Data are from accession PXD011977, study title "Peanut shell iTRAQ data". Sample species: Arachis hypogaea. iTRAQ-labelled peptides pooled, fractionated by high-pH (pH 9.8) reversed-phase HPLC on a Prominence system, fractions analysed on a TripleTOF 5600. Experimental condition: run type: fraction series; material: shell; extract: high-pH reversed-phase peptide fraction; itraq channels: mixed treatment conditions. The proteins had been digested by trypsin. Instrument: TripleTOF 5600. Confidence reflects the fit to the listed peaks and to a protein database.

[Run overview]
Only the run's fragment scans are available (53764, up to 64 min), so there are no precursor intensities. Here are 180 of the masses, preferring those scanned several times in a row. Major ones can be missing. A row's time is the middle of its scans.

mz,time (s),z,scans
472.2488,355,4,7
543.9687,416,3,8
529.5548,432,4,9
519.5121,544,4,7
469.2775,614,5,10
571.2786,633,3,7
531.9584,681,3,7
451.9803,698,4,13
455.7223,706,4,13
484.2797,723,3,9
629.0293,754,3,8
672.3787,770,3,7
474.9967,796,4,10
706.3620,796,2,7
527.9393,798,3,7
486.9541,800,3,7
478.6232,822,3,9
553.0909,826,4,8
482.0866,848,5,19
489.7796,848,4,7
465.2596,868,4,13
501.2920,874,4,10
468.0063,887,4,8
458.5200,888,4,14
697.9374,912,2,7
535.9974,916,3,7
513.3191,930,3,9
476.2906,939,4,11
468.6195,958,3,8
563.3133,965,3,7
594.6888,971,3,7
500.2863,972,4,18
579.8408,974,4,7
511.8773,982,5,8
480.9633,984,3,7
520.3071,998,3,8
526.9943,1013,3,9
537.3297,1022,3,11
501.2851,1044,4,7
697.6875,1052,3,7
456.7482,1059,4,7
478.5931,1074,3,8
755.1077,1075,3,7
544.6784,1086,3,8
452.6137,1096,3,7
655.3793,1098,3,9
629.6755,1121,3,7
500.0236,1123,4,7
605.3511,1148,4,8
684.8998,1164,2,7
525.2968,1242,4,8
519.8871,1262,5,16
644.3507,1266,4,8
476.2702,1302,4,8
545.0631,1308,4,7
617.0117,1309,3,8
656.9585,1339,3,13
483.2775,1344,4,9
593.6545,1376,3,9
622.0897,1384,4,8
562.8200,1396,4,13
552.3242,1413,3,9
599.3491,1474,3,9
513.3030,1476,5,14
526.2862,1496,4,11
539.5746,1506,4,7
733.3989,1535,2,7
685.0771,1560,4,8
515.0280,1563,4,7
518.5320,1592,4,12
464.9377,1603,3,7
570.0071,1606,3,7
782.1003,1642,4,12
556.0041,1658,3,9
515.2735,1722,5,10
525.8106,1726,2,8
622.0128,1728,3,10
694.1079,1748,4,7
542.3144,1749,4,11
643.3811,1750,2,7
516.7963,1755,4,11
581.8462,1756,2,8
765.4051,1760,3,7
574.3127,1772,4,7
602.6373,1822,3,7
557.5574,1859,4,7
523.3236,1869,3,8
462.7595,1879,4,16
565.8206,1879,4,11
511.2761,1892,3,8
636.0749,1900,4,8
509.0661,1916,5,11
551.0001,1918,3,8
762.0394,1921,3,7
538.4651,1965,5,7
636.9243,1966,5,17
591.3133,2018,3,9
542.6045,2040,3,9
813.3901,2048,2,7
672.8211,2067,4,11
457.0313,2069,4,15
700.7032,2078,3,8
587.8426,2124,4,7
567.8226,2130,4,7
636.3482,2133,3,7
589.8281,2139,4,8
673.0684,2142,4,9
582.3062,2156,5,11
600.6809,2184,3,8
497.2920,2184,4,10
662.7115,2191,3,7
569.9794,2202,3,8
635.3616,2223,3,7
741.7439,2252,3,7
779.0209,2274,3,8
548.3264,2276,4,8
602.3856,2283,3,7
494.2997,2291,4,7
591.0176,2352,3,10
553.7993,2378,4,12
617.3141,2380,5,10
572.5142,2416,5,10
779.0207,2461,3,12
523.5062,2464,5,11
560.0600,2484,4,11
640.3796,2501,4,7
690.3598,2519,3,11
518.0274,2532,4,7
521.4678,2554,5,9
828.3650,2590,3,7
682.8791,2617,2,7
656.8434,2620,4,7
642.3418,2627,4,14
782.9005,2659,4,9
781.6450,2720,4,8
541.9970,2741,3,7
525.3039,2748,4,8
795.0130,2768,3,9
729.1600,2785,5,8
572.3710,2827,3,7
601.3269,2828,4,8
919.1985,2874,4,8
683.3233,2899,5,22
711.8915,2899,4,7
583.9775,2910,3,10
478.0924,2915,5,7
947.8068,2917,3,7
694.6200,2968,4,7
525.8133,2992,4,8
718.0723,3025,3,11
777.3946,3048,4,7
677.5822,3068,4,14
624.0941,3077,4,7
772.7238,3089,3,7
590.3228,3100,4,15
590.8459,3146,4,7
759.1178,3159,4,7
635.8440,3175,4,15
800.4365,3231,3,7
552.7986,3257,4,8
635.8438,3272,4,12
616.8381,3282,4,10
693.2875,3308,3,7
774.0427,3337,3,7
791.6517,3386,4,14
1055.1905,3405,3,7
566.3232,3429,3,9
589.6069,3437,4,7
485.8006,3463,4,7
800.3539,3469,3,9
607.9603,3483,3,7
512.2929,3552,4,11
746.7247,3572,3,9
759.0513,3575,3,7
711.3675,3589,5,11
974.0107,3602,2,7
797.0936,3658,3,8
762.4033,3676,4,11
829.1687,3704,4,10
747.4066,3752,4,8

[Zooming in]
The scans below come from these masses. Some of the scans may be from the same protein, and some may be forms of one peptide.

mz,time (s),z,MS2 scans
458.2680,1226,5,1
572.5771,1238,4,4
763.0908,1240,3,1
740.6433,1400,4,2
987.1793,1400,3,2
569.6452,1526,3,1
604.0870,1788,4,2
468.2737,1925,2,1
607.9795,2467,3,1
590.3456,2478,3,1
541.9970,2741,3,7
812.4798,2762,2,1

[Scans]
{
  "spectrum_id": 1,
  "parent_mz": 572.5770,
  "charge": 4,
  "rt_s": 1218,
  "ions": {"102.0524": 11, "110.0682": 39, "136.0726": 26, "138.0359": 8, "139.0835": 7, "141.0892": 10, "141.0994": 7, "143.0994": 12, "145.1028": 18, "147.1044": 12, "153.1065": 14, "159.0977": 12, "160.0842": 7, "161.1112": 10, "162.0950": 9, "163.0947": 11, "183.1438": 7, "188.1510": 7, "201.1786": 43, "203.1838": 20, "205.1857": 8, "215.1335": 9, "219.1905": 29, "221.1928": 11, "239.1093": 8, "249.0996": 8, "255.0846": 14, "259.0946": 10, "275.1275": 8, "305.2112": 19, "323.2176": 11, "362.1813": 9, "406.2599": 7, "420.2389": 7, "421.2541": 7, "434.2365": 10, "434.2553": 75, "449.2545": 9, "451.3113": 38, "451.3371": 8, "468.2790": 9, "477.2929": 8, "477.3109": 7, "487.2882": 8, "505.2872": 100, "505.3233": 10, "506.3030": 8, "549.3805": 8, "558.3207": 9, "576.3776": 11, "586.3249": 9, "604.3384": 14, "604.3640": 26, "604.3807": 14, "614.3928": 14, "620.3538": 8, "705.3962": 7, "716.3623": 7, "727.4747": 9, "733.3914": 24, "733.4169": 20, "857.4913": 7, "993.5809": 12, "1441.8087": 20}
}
Assigned peaks: y1+ +K(itraq8) = 451.3113, y2+ +Y = 614.3928, y3+ +L = 727.4747, y5+ +HE = 993.5809, y9+ = 1441.8087, b1+ +(itraq8)-E = 434.2553, b2+ +A = 505.2872, b3+ +V = 604.3640, b4+ +E = 733.3914, y4-NH3++ = 420.2389, b2-H2O+ = 487.2882, a1+ = 406.2599, a2+ = 477.2929, cleaved tag = 305.2112
Top hit: (itraq8)-EAVELPLTHHELYK(itraq8)
Estimated confidence: 0.99

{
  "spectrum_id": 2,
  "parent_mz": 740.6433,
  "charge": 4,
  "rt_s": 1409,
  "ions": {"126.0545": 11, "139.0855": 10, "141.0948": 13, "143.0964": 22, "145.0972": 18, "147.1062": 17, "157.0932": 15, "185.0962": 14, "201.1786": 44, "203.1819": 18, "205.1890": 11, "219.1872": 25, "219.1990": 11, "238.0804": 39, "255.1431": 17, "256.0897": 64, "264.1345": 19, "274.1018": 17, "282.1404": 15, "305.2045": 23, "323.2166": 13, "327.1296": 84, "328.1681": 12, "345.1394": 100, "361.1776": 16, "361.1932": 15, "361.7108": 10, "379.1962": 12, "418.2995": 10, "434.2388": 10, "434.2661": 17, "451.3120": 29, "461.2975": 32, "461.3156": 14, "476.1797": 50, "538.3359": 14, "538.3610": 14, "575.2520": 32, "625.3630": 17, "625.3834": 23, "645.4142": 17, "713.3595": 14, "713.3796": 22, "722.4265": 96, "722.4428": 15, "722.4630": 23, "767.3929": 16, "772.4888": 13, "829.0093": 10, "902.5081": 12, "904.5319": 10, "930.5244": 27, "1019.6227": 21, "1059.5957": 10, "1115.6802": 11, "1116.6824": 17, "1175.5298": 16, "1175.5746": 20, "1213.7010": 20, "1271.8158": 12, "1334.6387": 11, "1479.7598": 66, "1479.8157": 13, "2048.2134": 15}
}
Assigned peaks: y1+ +K(itraq8) = 451.3120, y3+ +SS = 625.3834, y4+ +P = 722.4428, y7+ +PSL = 1019.6227, y9+ +PP = 1213.7010, b3+ +(ac)-GSS = 274.1018, b4+ +A = 345.1394, b5+ +M = 476.1797, b6+ +V = 575.2520, y6-H2O+ = 904.5319, b3-H2O+ = 256.0897, b4-H2O+ = 327.1296, b11-H2O++ = 713.3796, int PPPS = 379.1962, int LEPK(itraq8) = 772.4888
Top hit: (ac)-GSSAMVLEPK(itraq8)PSSEPPPSLPSSK(itraq8)
Estimated confidence: 0.90

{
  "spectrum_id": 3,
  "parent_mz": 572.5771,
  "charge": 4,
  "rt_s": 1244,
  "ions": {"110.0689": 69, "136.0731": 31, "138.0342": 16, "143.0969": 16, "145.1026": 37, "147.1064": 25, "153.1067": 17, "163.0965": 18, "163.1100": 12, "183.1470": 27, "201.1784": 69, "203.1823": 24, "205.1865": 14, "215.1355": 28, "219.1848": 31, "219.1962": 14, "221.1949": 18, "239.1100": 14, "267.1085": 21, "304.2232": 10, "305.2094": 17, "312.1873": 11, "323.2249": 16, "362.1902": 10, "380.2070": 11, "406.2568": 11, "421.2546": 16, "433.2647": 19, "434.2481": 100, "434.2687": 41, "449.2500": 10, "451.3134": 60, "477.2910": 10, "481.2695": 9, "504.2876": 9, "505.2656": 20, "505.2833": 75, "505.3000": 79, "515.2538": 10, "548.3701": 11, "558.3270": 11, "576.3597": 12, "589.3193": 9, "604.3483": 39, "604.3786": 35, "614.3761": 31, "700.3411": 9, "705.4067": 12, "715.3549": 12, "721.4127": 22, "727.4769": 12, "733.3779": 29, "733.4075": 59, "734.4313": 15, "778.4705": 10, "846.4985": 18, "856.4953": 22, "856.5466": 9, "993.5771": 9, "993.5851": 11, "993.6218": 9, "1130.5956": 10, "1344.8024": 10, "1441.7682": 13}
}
Same precursor as scan 1 and at about the same time. Shared peaks include scan 1's b1+, b2+, b4+, y1+, y3+ and y5+.
Assigned peaks: y1+ +K(itraq8) = 451.3134, y2+ +Y = 614.3761, y3+ +L = 727.4769, y4+ +E = 856.4953, y5+ +H = 993.5771, y9++ = 721.4127, y9+++ = 481.2695, b1+ +(itraq8)-E = 434.2481, b2+ +A = 505.3000, b4+ +VE = 733.4075, b5+ +L = 846.4985, a1+ = 406.2568, a2+ = 477.2910, a3+ = 576.3597, int PLTH = 449.2500, int PLTHHE = 715.3549, imm H = 110.0689, imm Y = 136.0731
Top hit: (itraq8)-EAVELPLTHHELYK(itraq8)
Estimated confidence: 0.99

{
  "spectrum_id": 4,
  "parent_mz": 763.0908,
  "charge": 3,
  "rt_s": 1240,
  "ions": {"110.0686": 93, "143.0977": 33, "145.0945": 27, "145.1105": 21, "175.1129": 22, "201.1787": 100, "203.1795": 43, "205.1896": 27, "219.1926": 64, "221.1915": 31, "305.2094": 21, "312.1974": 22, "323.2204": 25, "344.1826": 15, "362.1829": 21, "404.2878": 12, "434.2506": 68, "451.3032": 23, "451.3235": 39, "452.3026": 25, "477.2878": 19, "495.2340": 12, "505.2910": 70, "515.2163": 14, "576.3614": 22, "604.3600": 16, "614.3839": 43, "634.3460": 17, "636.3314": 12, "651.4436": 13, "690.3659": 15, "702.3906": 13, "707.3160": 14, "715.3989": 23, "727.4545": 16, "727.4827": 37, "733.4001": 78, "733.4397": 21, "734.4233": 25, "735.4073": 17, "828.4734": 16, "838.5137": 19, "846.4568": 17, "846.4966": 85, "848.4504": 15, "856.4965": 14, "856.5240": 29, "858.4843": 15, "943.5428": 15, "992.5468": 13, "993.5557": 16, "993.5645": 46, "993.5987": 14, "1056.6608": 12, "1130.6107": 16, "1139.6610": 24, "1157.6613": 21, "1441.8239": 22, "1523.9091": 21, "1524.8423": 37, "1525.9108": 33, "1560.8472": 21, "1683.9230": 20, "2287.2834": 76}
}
The same neutral mass as scan 1, in a different charge state and at about the same time. Shared peaks include scan 1's b1+, b2+, b3+, b4+, y2+, y5+ and y9+.
Assigned peaks: y1+ +K(itraq8) = 451.3235, y2+ +Y = 614.3839, y3+ +L = 727.4545, y4+ +E = 856.4965, y5+ +H = 993.5645, y6+ +H = 1130.6107, y9+ +PLT = 1441.8239, y11+ +EL = 1683.9230, b1+ +(itraq8)-E = 434.2506, b2+ +A = 505.2910, b3+ +V = 604.3600, b4+ +E = 733.4001, b5+ +L = 846.4966, b6+ +P = 943.5428, b8+ +LT = 1157.6613, b11+ +HHE = 1560.8472, y4-H2O+ = 838.5137, b4-H2O+ = 715.3989, b5-H2O+ = 828.4734, b8-H2O+ = 1139.6610, a3+ = 576.3614, precursor+ = 2287.2834, imm H = 110.0686, cleaved tag = 305.2094
Top hit: (itraq8)-EAVELPLTHHELYK(itraq8)
Estimated confidence: 0.99

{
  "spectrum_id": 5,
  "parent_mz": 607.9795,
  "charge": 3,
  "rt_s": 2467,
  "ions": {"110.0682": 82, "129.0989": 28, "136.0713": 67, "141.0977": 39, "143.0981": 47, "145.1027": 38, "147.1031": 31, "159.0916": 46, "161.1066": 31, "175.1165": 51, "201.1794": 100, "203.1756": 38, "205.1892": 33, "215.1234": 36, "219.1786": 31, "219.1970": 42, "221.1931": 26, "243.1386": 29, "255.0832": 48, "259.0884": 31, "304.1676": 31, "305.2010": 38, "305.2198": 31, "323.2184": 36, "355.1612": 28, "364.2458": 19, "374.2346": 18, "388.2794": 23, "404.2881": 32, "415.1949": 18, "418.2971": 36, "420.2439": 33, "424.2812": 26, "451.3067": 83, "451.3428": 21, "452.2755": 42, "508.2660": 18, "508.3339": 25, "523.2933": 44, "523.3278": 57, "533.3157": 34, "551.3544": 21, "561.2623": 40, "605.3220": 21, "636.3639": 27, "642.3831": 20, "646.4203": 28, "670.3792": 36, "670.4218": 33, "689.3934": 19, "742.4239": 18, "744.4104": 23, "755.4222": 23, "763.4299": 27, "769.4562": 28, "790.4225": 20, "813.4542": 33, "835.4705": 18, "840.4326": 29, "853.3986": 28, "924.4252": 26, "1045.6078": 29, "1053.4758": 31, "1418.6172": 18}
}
Assigned peaks: y1+ +R = 175.1165, y5+ = 561.2623, b1+ +(itraq8)-F = 452.2755, b2+ +A = 523.3278, b3+ +F = 670.3792, b4+ +V = 769.4562, y4-NH3+ = 415.1949, a1+ = 424.2812, a3+ = 642.3831
Top hit: (itraq8)-FAFVEFTDEEGAR
Estimated confidence: 0.90

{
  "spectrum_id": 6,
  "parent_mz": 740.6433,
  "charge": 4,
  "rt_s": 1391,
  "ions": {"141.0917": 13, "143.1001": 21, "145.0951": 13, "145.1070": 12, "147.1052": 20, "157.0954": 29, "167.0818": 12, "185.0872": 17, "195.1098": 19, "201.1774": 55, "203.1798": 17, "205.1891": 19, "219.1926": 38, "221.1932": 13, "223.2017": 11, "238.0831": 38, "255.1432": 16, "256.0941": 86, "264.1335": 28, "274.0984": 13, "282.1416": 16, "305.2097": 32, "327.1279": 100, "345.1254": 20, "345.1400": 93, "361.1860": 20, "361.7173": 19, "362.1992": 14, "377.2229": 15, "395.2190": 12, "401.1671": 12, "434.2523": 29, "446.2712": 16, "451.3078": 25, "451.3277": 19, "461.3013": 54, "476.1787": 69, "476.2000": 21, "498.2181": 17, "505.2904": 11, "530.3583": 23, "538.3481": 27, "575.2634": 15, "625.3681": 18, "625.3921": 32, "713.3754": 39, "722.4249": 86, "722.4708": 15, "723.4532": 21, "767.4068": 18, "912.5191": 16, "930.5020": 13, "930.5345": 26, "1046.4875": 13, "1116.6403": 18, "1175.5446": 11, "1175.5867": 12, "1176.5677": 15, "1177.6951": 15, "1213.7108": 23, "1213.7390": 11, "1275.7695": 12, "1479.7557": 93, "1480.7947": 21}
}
Same precursor as scan 2 and at about the same time. The peaks in common include scan 2's b3+, b4+, b5+, y3+ and y9+.
Assigned peaks: y2+ +SK(itraq8) = 538.3481, y3+ +S = 625.3921, y4+ +P = 722.4249, y4++ = 361.7173, y8+ = 1116.6403, y9+ +P = 1213.7108, b3+ +(ac)-GSS = 274.0984, b4+ +A = 345.1400, b5+ +M = 476.1787, b3-H2O+ = 256.0941, b4-H2O+ = 327.1279, b11-H2O++ = 713.3754, int PPS-H2O = 264.1335, int PPS = 282.1416, int PSSE = 401.1671, int PSSEP = 498.2181, cleaved tag = 305.2097
Top hit: (ac)-GSSAMVLEPK(itraq8)PSSEPPPSLPSSK(itraq8)
Estimated confidence: 0.90

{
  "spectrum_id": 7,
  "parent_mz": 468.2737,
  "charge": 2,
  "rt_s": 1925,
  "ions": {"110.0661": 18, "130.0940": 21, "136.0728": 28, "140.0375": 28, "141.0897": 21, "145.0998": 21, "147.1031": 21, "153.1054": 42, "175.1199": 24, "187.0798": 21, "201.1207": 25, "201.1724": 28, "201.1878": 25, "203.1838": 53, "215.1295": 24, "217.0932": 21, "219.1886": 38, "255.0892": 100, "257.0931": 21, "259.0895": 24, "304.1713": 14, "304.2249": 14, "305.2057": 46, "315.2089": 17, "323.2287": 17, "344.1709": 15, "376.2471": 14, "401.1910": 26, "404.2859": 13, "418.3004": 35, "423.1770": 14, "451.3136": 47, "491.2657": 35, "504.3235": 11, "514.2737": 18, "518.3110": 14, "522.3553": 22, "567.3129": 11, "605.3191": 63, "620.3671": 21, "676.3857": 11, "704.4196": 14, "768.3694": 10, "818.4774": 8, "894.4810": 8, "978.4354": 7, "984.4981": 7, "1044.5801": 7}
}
Assigned peaks: -
Top hit: unknown

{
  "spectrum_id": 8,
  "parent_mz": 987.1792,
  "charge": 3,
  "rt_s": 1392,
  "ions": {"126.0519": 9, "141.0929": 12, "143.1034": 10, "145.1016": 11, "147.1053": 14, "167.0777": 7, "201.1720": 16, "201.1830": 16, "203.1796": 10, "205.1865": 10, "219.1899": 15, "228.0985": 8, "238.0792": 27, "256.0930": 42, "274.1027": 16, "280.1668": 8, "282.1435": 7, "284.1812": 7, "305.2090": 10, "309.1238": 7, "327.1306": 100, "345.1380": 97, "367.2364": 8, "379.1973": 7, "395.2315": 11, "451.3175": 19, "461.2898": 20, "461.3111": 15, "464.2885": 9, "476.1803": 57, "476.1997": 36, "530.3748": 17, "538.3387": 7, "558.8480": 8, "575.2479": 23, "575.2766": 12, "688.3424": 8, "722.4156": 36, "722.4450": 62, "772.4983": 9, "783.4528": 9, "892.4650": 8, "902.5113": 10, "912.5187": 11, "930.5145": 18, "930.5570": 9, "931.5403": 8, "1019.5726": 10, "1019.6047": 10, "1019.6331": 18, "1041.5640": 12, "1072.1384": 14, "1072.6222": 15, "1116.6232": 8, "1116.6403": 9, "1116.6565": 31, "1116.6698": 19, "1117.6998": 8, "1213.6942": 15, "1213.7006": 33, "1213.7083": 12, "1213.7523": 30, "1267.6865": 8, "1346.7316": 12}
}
Same neutral mass as scan 2, in a different charge state and at about the same time. The peaks in common include scan 2's b3+, b4+, b5+, b6+, y1+, y7+ and y9+.
Assigned peaks: y1+ +K(itraq8) = 451.3175, y7+ = 1019.6047, y8+ +P = 1116.6565, y9+ +P = 1213.7083, b3+ +(ac)-GSS = 274.1027, b4+ +A = 345.1380, b5+ +M = 476.1803, b6+ +V = 575.2479, b10+ = 1346.7316, b3-H2O+ = 256.0930, b4-H2O+ = 327.1306, int PPS = 282.1435, int PPPS = 379.1973, int PPSL = 395.2315, int PK(itraq8)PSSE = 930.5145
Top hit: (ac)-GSSAMVLEPK(itraq8)PSSEPPPSLPSSK(itraq8)
Estimated confidence: 0.99

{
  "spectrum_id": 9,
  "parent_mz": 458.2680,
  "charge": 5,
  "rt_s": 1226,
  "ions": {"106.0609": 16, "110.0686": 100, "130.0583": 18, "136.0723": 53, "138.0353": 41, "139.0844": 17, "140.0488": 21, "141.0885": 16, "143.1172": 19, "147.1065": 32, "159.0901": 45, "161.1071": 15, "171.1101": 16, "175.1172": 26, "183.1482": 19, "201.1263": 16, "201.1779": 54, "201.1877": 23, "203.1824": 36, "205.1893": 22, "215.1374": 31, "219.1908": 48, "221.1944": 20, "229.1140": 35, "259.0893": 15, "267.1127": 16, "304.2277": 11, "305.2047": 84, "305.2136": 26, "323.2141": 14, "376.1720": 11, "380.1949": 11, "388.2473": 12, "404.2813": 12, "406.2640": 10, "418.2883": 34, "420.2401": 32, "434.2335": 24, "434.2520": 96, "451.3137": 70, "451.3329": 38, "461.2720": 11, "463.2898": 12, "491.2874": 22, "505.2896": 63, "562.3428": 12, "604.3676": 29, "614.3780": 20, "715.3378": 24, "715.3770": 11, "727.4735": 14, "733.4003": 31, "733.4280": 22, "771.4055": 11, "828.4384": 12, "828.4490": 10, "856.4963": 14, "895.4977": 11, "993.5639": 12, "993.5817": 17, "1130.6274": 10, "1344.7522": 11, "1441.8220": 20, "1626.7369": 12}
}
Same neutral mass as scan 3, in a different charge state and at about the same time. Recurring here: scan 3's b1+, b2+, b4+, y1+, y2+, y3+, y4+ and y5+.
Assigned peaks: y1+ +K(itraq8) = 451.3137, y2+ +Y = 614.3780, y3+ +L = 727.4735, y4+ +E = 856.4963, y5+ +H = 993.5639, y6+ +H = 1130.6274, y8+ +LT = 1344.7522, y9+ +P = 1441.8220, b1+ +(itraq8)-E = 434.2520, b2+ +A = 505.2896, b3+ +V = 604.3676, b4+ +E = 733.4003, y4-NH3++ = 420.2401, b12-H2O++ = 828.4490, a1+ = 406.2640, int THH = 376.1720, imm H = 110.0686, cleaved tag = 305.2136
Top hit: (itraq8)-EAVELPLTHHELYK(itraq8)
Estimated confidence: 0.99

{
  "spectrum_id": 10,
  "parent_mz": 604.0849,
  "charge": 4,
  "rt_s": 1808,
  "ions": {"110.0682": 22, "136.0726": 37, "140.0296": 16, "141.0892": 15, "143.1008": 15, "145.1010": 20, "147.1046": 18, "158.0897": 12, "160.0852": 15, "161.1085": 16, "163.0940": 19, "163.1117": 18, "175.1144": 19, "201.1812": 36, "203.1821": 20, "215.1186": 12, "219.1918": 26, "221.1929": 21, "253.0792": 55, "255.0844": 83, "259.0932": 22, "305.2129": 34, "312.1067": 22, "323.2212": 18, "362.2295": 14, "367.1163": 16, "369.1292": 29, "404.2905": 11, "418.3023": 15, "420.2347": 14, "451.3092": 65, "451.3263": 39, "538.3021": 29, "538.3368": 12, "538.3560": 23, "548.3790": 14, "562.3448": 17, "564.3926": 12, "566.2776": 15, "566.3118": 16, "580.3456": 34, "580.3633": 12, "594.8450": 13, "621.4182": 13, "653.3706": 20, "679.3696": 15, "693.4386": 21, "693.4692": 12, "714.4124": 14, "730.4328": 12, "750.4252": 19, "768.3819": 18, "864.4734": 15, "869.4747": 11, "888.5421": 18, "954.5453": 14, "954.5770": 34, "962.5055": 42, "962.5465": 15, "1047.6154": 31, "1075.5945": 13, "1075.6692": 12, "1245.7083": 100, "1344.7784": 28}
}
Assigned peaks: y1+ +K(itraq8) = 451.3263, y2+ +S = 538.3560, y3+ +N(deam) = 653.3706, b1+ +(itraq8)-L = 418.3023, b6+ = 962.5055, b7+ +L = 1075.5945, b7++ = 538.3021, b8++ +I = 594.8450, b9+ +G = 1245.7083, b10+ +V = 1344.7784, cleaved tag = 305.2129
Top hit: (itraq8)-LRQ(deam)DGSLIGVLSTDN(deam)SK(itraq8)
Estimated confidence: 0.80
Alternatives: (itraq8)-LRQ(deam)DGSLIGVLSTDNSK(itraq8) as its M+1 isotope, 0.10; (itraq8)-LR(cit)QDGSLIGVLSTDN(deam)SK(itraq8), 0.05

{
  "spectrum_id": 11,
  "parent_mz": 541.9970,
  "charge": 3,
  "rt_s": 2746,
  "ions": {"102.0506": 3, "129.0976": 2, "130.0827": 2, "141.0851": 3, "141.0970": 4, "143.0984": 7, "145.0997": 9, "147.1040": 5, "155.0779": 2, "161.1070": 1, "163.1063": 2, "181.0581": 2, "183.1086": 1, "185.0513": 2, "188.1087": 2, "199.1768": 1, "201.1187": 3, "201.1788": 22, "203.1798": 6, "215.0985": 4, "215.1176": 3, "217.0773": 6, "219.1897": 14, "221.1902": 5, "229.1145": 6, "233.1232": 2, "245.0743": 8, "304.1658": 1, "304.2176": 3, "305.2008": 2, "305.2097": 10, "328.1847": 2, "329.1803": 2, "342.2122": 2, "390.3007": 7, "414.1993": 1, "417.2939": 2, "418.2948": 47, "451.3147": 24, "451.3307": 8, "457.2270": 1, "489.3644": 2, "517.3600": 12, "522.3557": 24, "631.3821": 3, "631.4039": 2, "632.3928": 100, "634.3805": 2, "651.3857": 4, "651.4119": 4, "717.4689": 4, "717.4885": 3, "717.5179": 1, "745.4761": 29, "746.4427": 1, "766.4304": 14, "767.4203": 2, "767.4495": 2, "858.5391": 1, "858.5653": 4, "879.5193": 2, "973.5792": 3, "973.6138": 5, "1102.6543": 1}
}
Assigned peaks: y1+ +K(itraq8) = 451.3147, y2+ +A = 522.3557, y3+ +E = 651.3857, y4+ +D = 766.4304, y5+ +L = 879.5193, b1+ +(itraq8)-L = 418.2948, b2+ +V = 517.3600, b3+ +D = 632.3928, b4+ +L = 745.4761, b5+ +L = 858.5653, b6+ +D = 973.5792, y3-NH3+ = 634.3805, a1+ = 390.3007, a2+ = 489.3644, int VDL = 328.1847, int DLLD = 457.2270
Top hit: (itraq8)-LVDLLDEAK(itraq8)
Estimated confidence: 0.99

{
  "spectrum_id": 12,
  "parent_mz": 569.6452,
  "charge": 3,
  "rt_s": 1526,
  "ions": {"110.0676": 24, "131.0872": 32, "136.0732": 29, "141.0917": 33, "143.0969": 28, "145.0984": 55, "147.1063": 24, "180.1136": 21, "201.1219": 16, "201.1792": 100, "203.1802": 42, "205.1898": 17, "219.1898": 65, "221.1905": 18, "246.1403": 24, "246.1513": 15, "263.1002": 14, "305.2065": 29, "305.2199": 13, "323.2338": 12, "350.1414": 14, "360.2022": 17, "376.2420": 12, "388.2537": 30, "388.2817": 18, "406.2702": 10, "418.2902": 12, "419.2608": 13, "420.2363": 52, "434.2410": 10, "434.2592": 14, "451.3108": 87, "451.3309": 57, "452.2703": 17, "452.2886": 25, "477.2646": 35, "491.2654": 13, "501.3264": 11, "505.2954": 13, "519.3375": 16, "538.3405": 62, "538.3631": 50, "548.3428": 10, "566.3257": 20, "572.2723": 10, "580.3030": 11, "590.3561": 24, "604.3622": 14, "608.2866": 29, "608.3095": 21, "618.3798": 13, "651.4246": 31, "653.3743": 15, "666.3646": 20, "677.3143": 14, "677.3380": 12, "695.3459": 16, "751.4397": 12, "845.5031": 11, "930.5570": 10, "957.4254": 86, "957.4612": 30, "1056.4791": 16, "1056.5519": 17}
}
Assigned peaks: y1+ +K(itraq8) = 451.3108, y2+ +S = 538.3405, y3+ +I = 651.4246, b1+ +(itraq8)-N(deam) = 420.2363, b2+ +G = 477.2646, b3+ +M = 608.3095, b4+ +S = 695.3459, b6+ +FD = 957.4254, b7+ +V = 1056.4791, b4-H2O+ = 677.3143, a3+ = 580.3030
Top hit: (itraq8)-N(deam)GMSFDVISK(itraq8)
Estimated confidence: 0.99

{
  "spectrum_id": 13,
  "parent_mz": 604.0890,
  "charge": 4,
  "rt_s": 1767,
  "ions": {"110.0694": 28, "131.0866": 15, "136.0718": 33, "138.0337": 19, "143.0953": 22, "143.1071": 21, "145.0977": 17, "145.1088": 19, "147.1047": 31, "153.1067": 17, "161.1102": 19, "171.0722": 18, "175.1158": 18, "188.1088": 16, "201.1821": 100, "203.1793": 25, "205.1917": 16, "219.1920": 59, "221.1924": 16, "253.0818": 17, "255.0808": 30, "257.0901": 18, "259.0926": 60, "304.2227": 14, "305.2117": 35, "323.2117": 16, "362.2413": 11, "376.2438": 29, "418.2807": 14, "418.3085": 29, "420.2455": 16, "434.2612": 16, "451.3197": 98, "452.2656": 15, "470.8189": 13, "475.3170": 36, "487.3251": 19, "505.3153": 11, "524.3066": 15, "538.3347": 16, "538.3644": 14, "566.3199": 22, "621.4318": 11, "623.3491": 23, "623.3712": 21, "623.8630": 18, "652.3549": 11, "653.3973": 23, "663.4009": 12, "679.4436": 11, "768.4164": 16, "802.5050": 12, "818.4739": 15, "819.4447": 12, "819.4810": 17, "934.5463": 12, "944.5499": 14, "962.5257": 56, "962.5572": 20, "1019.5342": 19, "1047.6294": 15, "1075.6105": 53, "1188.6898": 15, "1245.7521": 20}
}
Assigned peaks: y1+ +K(itraq8) = 451.3197, b4+ = 818.4739, b6+ +GS = 962.5257, b7+ +L = 1075.6105, b8+ +I = 1188.6898, cleaved tag = 305.2117, b4+ M+1 = 819.4810
Top hit: (itraq8)-LRQ(deam)DGSLIGVLSTDNSK(itraq8) as its M+1 isotope
Estimated confidence: 0.35
Alternatives: (itraq8)-LRQ(deam)DGSLIGVLSTDN(deam)SK(itraq8), 0.15; something else, 0.50
The 1 Da shift has two readings: isotope or deamidation.

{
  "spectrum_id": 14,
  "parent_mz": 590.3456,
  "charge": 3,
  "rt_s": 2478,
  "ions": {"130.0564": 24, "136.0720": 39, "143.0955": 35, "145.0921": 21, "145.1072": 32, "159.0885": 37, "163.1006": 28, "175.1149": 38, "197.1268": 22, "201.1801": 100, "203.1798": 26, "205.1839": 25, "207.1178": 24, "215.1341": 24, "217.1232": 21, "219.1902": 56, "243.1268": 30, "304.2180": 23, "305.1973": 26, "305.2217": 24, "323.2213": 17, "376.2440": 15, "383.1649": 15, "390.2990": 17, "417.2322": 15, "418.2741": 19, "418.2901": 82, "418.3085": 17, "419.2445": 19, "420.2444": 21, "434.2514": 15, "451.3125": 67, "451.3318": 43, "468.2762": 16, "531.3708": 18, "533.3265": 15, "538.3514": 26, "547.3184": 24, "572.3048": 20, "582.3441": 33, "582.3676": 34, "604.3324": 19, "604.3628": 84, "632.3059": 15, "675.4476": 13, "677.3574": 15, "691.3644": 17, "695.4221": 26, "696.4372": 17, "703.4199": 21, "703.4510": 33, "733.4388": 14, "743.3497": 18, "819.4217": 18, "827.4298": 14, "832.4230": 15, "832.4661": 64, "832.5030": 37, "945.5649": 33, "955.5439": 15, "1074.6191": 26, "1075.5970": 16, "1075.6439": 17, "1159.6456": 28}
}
Assigned peaks: y1+ +K(itraq8) = 451.3125, y2+ +M = 582.3676, b1+ +(itraq8)-I = 418.2901, b3+ +EG = 604.3628, b4+ +V = 703.4199, b5+ +E = 832.4661, b6+ +L = 945.5649, b7+ +E = 1074.6191, a1+ = 390.2990
Top hit: (itraq8)-IEGVELELMK(itraq8)
Estimated confidence: 0.99

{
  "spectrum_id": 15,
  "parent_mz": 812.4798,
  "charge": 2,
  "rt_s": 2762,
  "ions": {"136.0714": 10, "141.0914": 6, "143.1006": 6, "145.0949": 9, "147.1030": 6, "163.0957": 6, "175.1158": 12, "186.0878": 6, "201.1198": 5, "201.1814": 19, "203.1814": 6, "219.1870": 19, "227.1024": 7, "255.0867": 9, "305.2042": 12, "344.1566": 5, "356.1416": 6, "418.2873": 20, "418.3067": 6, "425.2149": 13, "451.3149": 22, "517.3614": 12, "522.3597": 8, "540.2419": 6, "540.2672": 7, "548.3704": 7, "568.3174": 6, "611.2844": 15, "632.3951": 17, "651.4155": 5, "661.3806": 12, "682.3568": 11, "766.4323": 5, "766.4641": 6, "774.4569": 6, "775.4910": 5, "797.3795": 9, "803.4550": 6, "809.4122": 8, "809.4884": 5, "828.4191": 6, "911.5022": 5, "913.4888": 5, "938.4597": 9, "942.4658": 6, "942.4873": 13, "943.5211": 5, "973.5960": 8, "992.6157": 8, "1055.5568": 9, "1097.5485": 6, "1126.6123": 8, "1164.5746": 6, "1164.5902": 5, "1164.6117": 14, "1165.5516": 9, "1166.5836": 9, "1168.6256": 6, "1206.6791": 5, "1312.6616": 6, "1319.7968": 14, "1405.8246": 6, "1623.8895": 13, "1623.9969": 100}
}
The same neutral mass as scan 11, in a different charge state and at about the same time. Shared peaks include scan 11's b2+, b3+, b6+, y1+, y2+ and y4+.
Assigned peaks: y1+ +K(itraq8) = 451.3149, y2+ +A = 522.3597, y4+ +DE = 766.4323, y8+ = 1206.6791, b2+ +(itraq8)-LV = 517.3614, b3+ +D = 632.3951, b6+ +LLD = 973.5960
Top hit: (itraq8)-LVDLLDEAK(itraq8)
Estimated confidence: 0.90

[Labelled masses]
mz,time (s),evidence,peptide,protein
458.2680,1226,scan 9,(itraq8)-EAVELPLTHHELYK(itraq8),26S proteasome regulatory subunit 6B homolog (A0A445ESM3)
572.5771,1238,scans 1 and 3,(itraq8)-EAVELPLTHHELYK(itraq8),26S proteasome regulatory subunit 6B homolog (A0A445ESM3)
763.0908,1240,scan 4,(itraq8)-EAVELPLTHHELYK(itraq8),26S proteasome regulatory subunit 6B homolog (A0A445ESM3)
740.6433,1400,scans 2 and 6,(ac)-GSSAMVLEPK(itraq8)PSSEPPPSLPSSK(itraq8),26S proteasome regulatory subunit 6B homolog (A0A445ESM3)
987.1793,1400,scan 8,(ac)-GSSAMVLEPK(itraq8)PSSEPPPSLPSSK(itraq8),26S proteasome regulatory subunit 6B homolog (A0A445ESM3)
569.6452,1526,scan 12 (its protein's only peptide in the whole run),(itraq8)-N(deam)GMSFDVISK(itraq8),Saccharopine dehydrogenase NADP binding domain-containing protein (A0A445DBJ9) (rests on one peptide)
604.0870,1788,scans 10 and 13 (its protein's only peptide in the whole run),(itraq8)-LRQ(deam)DGSLIGVLSTDN(deam)SK(itraq8) (modification uncertain),"Carbamoyl phosphate synthase small chain, chloroplastic (A0A445B5D2) (rests on one peptide)"
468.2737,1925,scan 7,no label,-
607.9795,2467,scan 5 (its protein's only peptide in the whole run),(itraq8)-FAFVEFTDEEGAR,RRM domain-containing protein (A0A445A3L8) (rests on one peptide)
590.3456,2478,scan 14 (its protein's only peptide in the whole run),(itraq8)-IEGVELELMK(itraq8),GOLD domain-containing protein (A0A444Y7E2) (rests on one peptide)
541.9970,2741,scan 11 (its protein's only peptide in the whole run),(itraq8)-LVDLLDEAK(itraq8),arginine--tRNA ligase (A0A444YC37) (rests on one peptide)
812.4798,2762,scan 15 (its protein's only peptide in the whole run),(itraq8)-LVDLLDEAK(itraq8),arginine--tRNA ligase (A0A444YC37) (rests on one peptide)

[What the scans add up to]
- Scans 1, 2, 3, 4, 6, 8 and 9: 2 peptides of 26S proteasome regulatory subunit 6B homolog (Ahy_A01g003134, A0A445ESM3). These scans cover residues 2-24 and 183-196 of its 422 residues.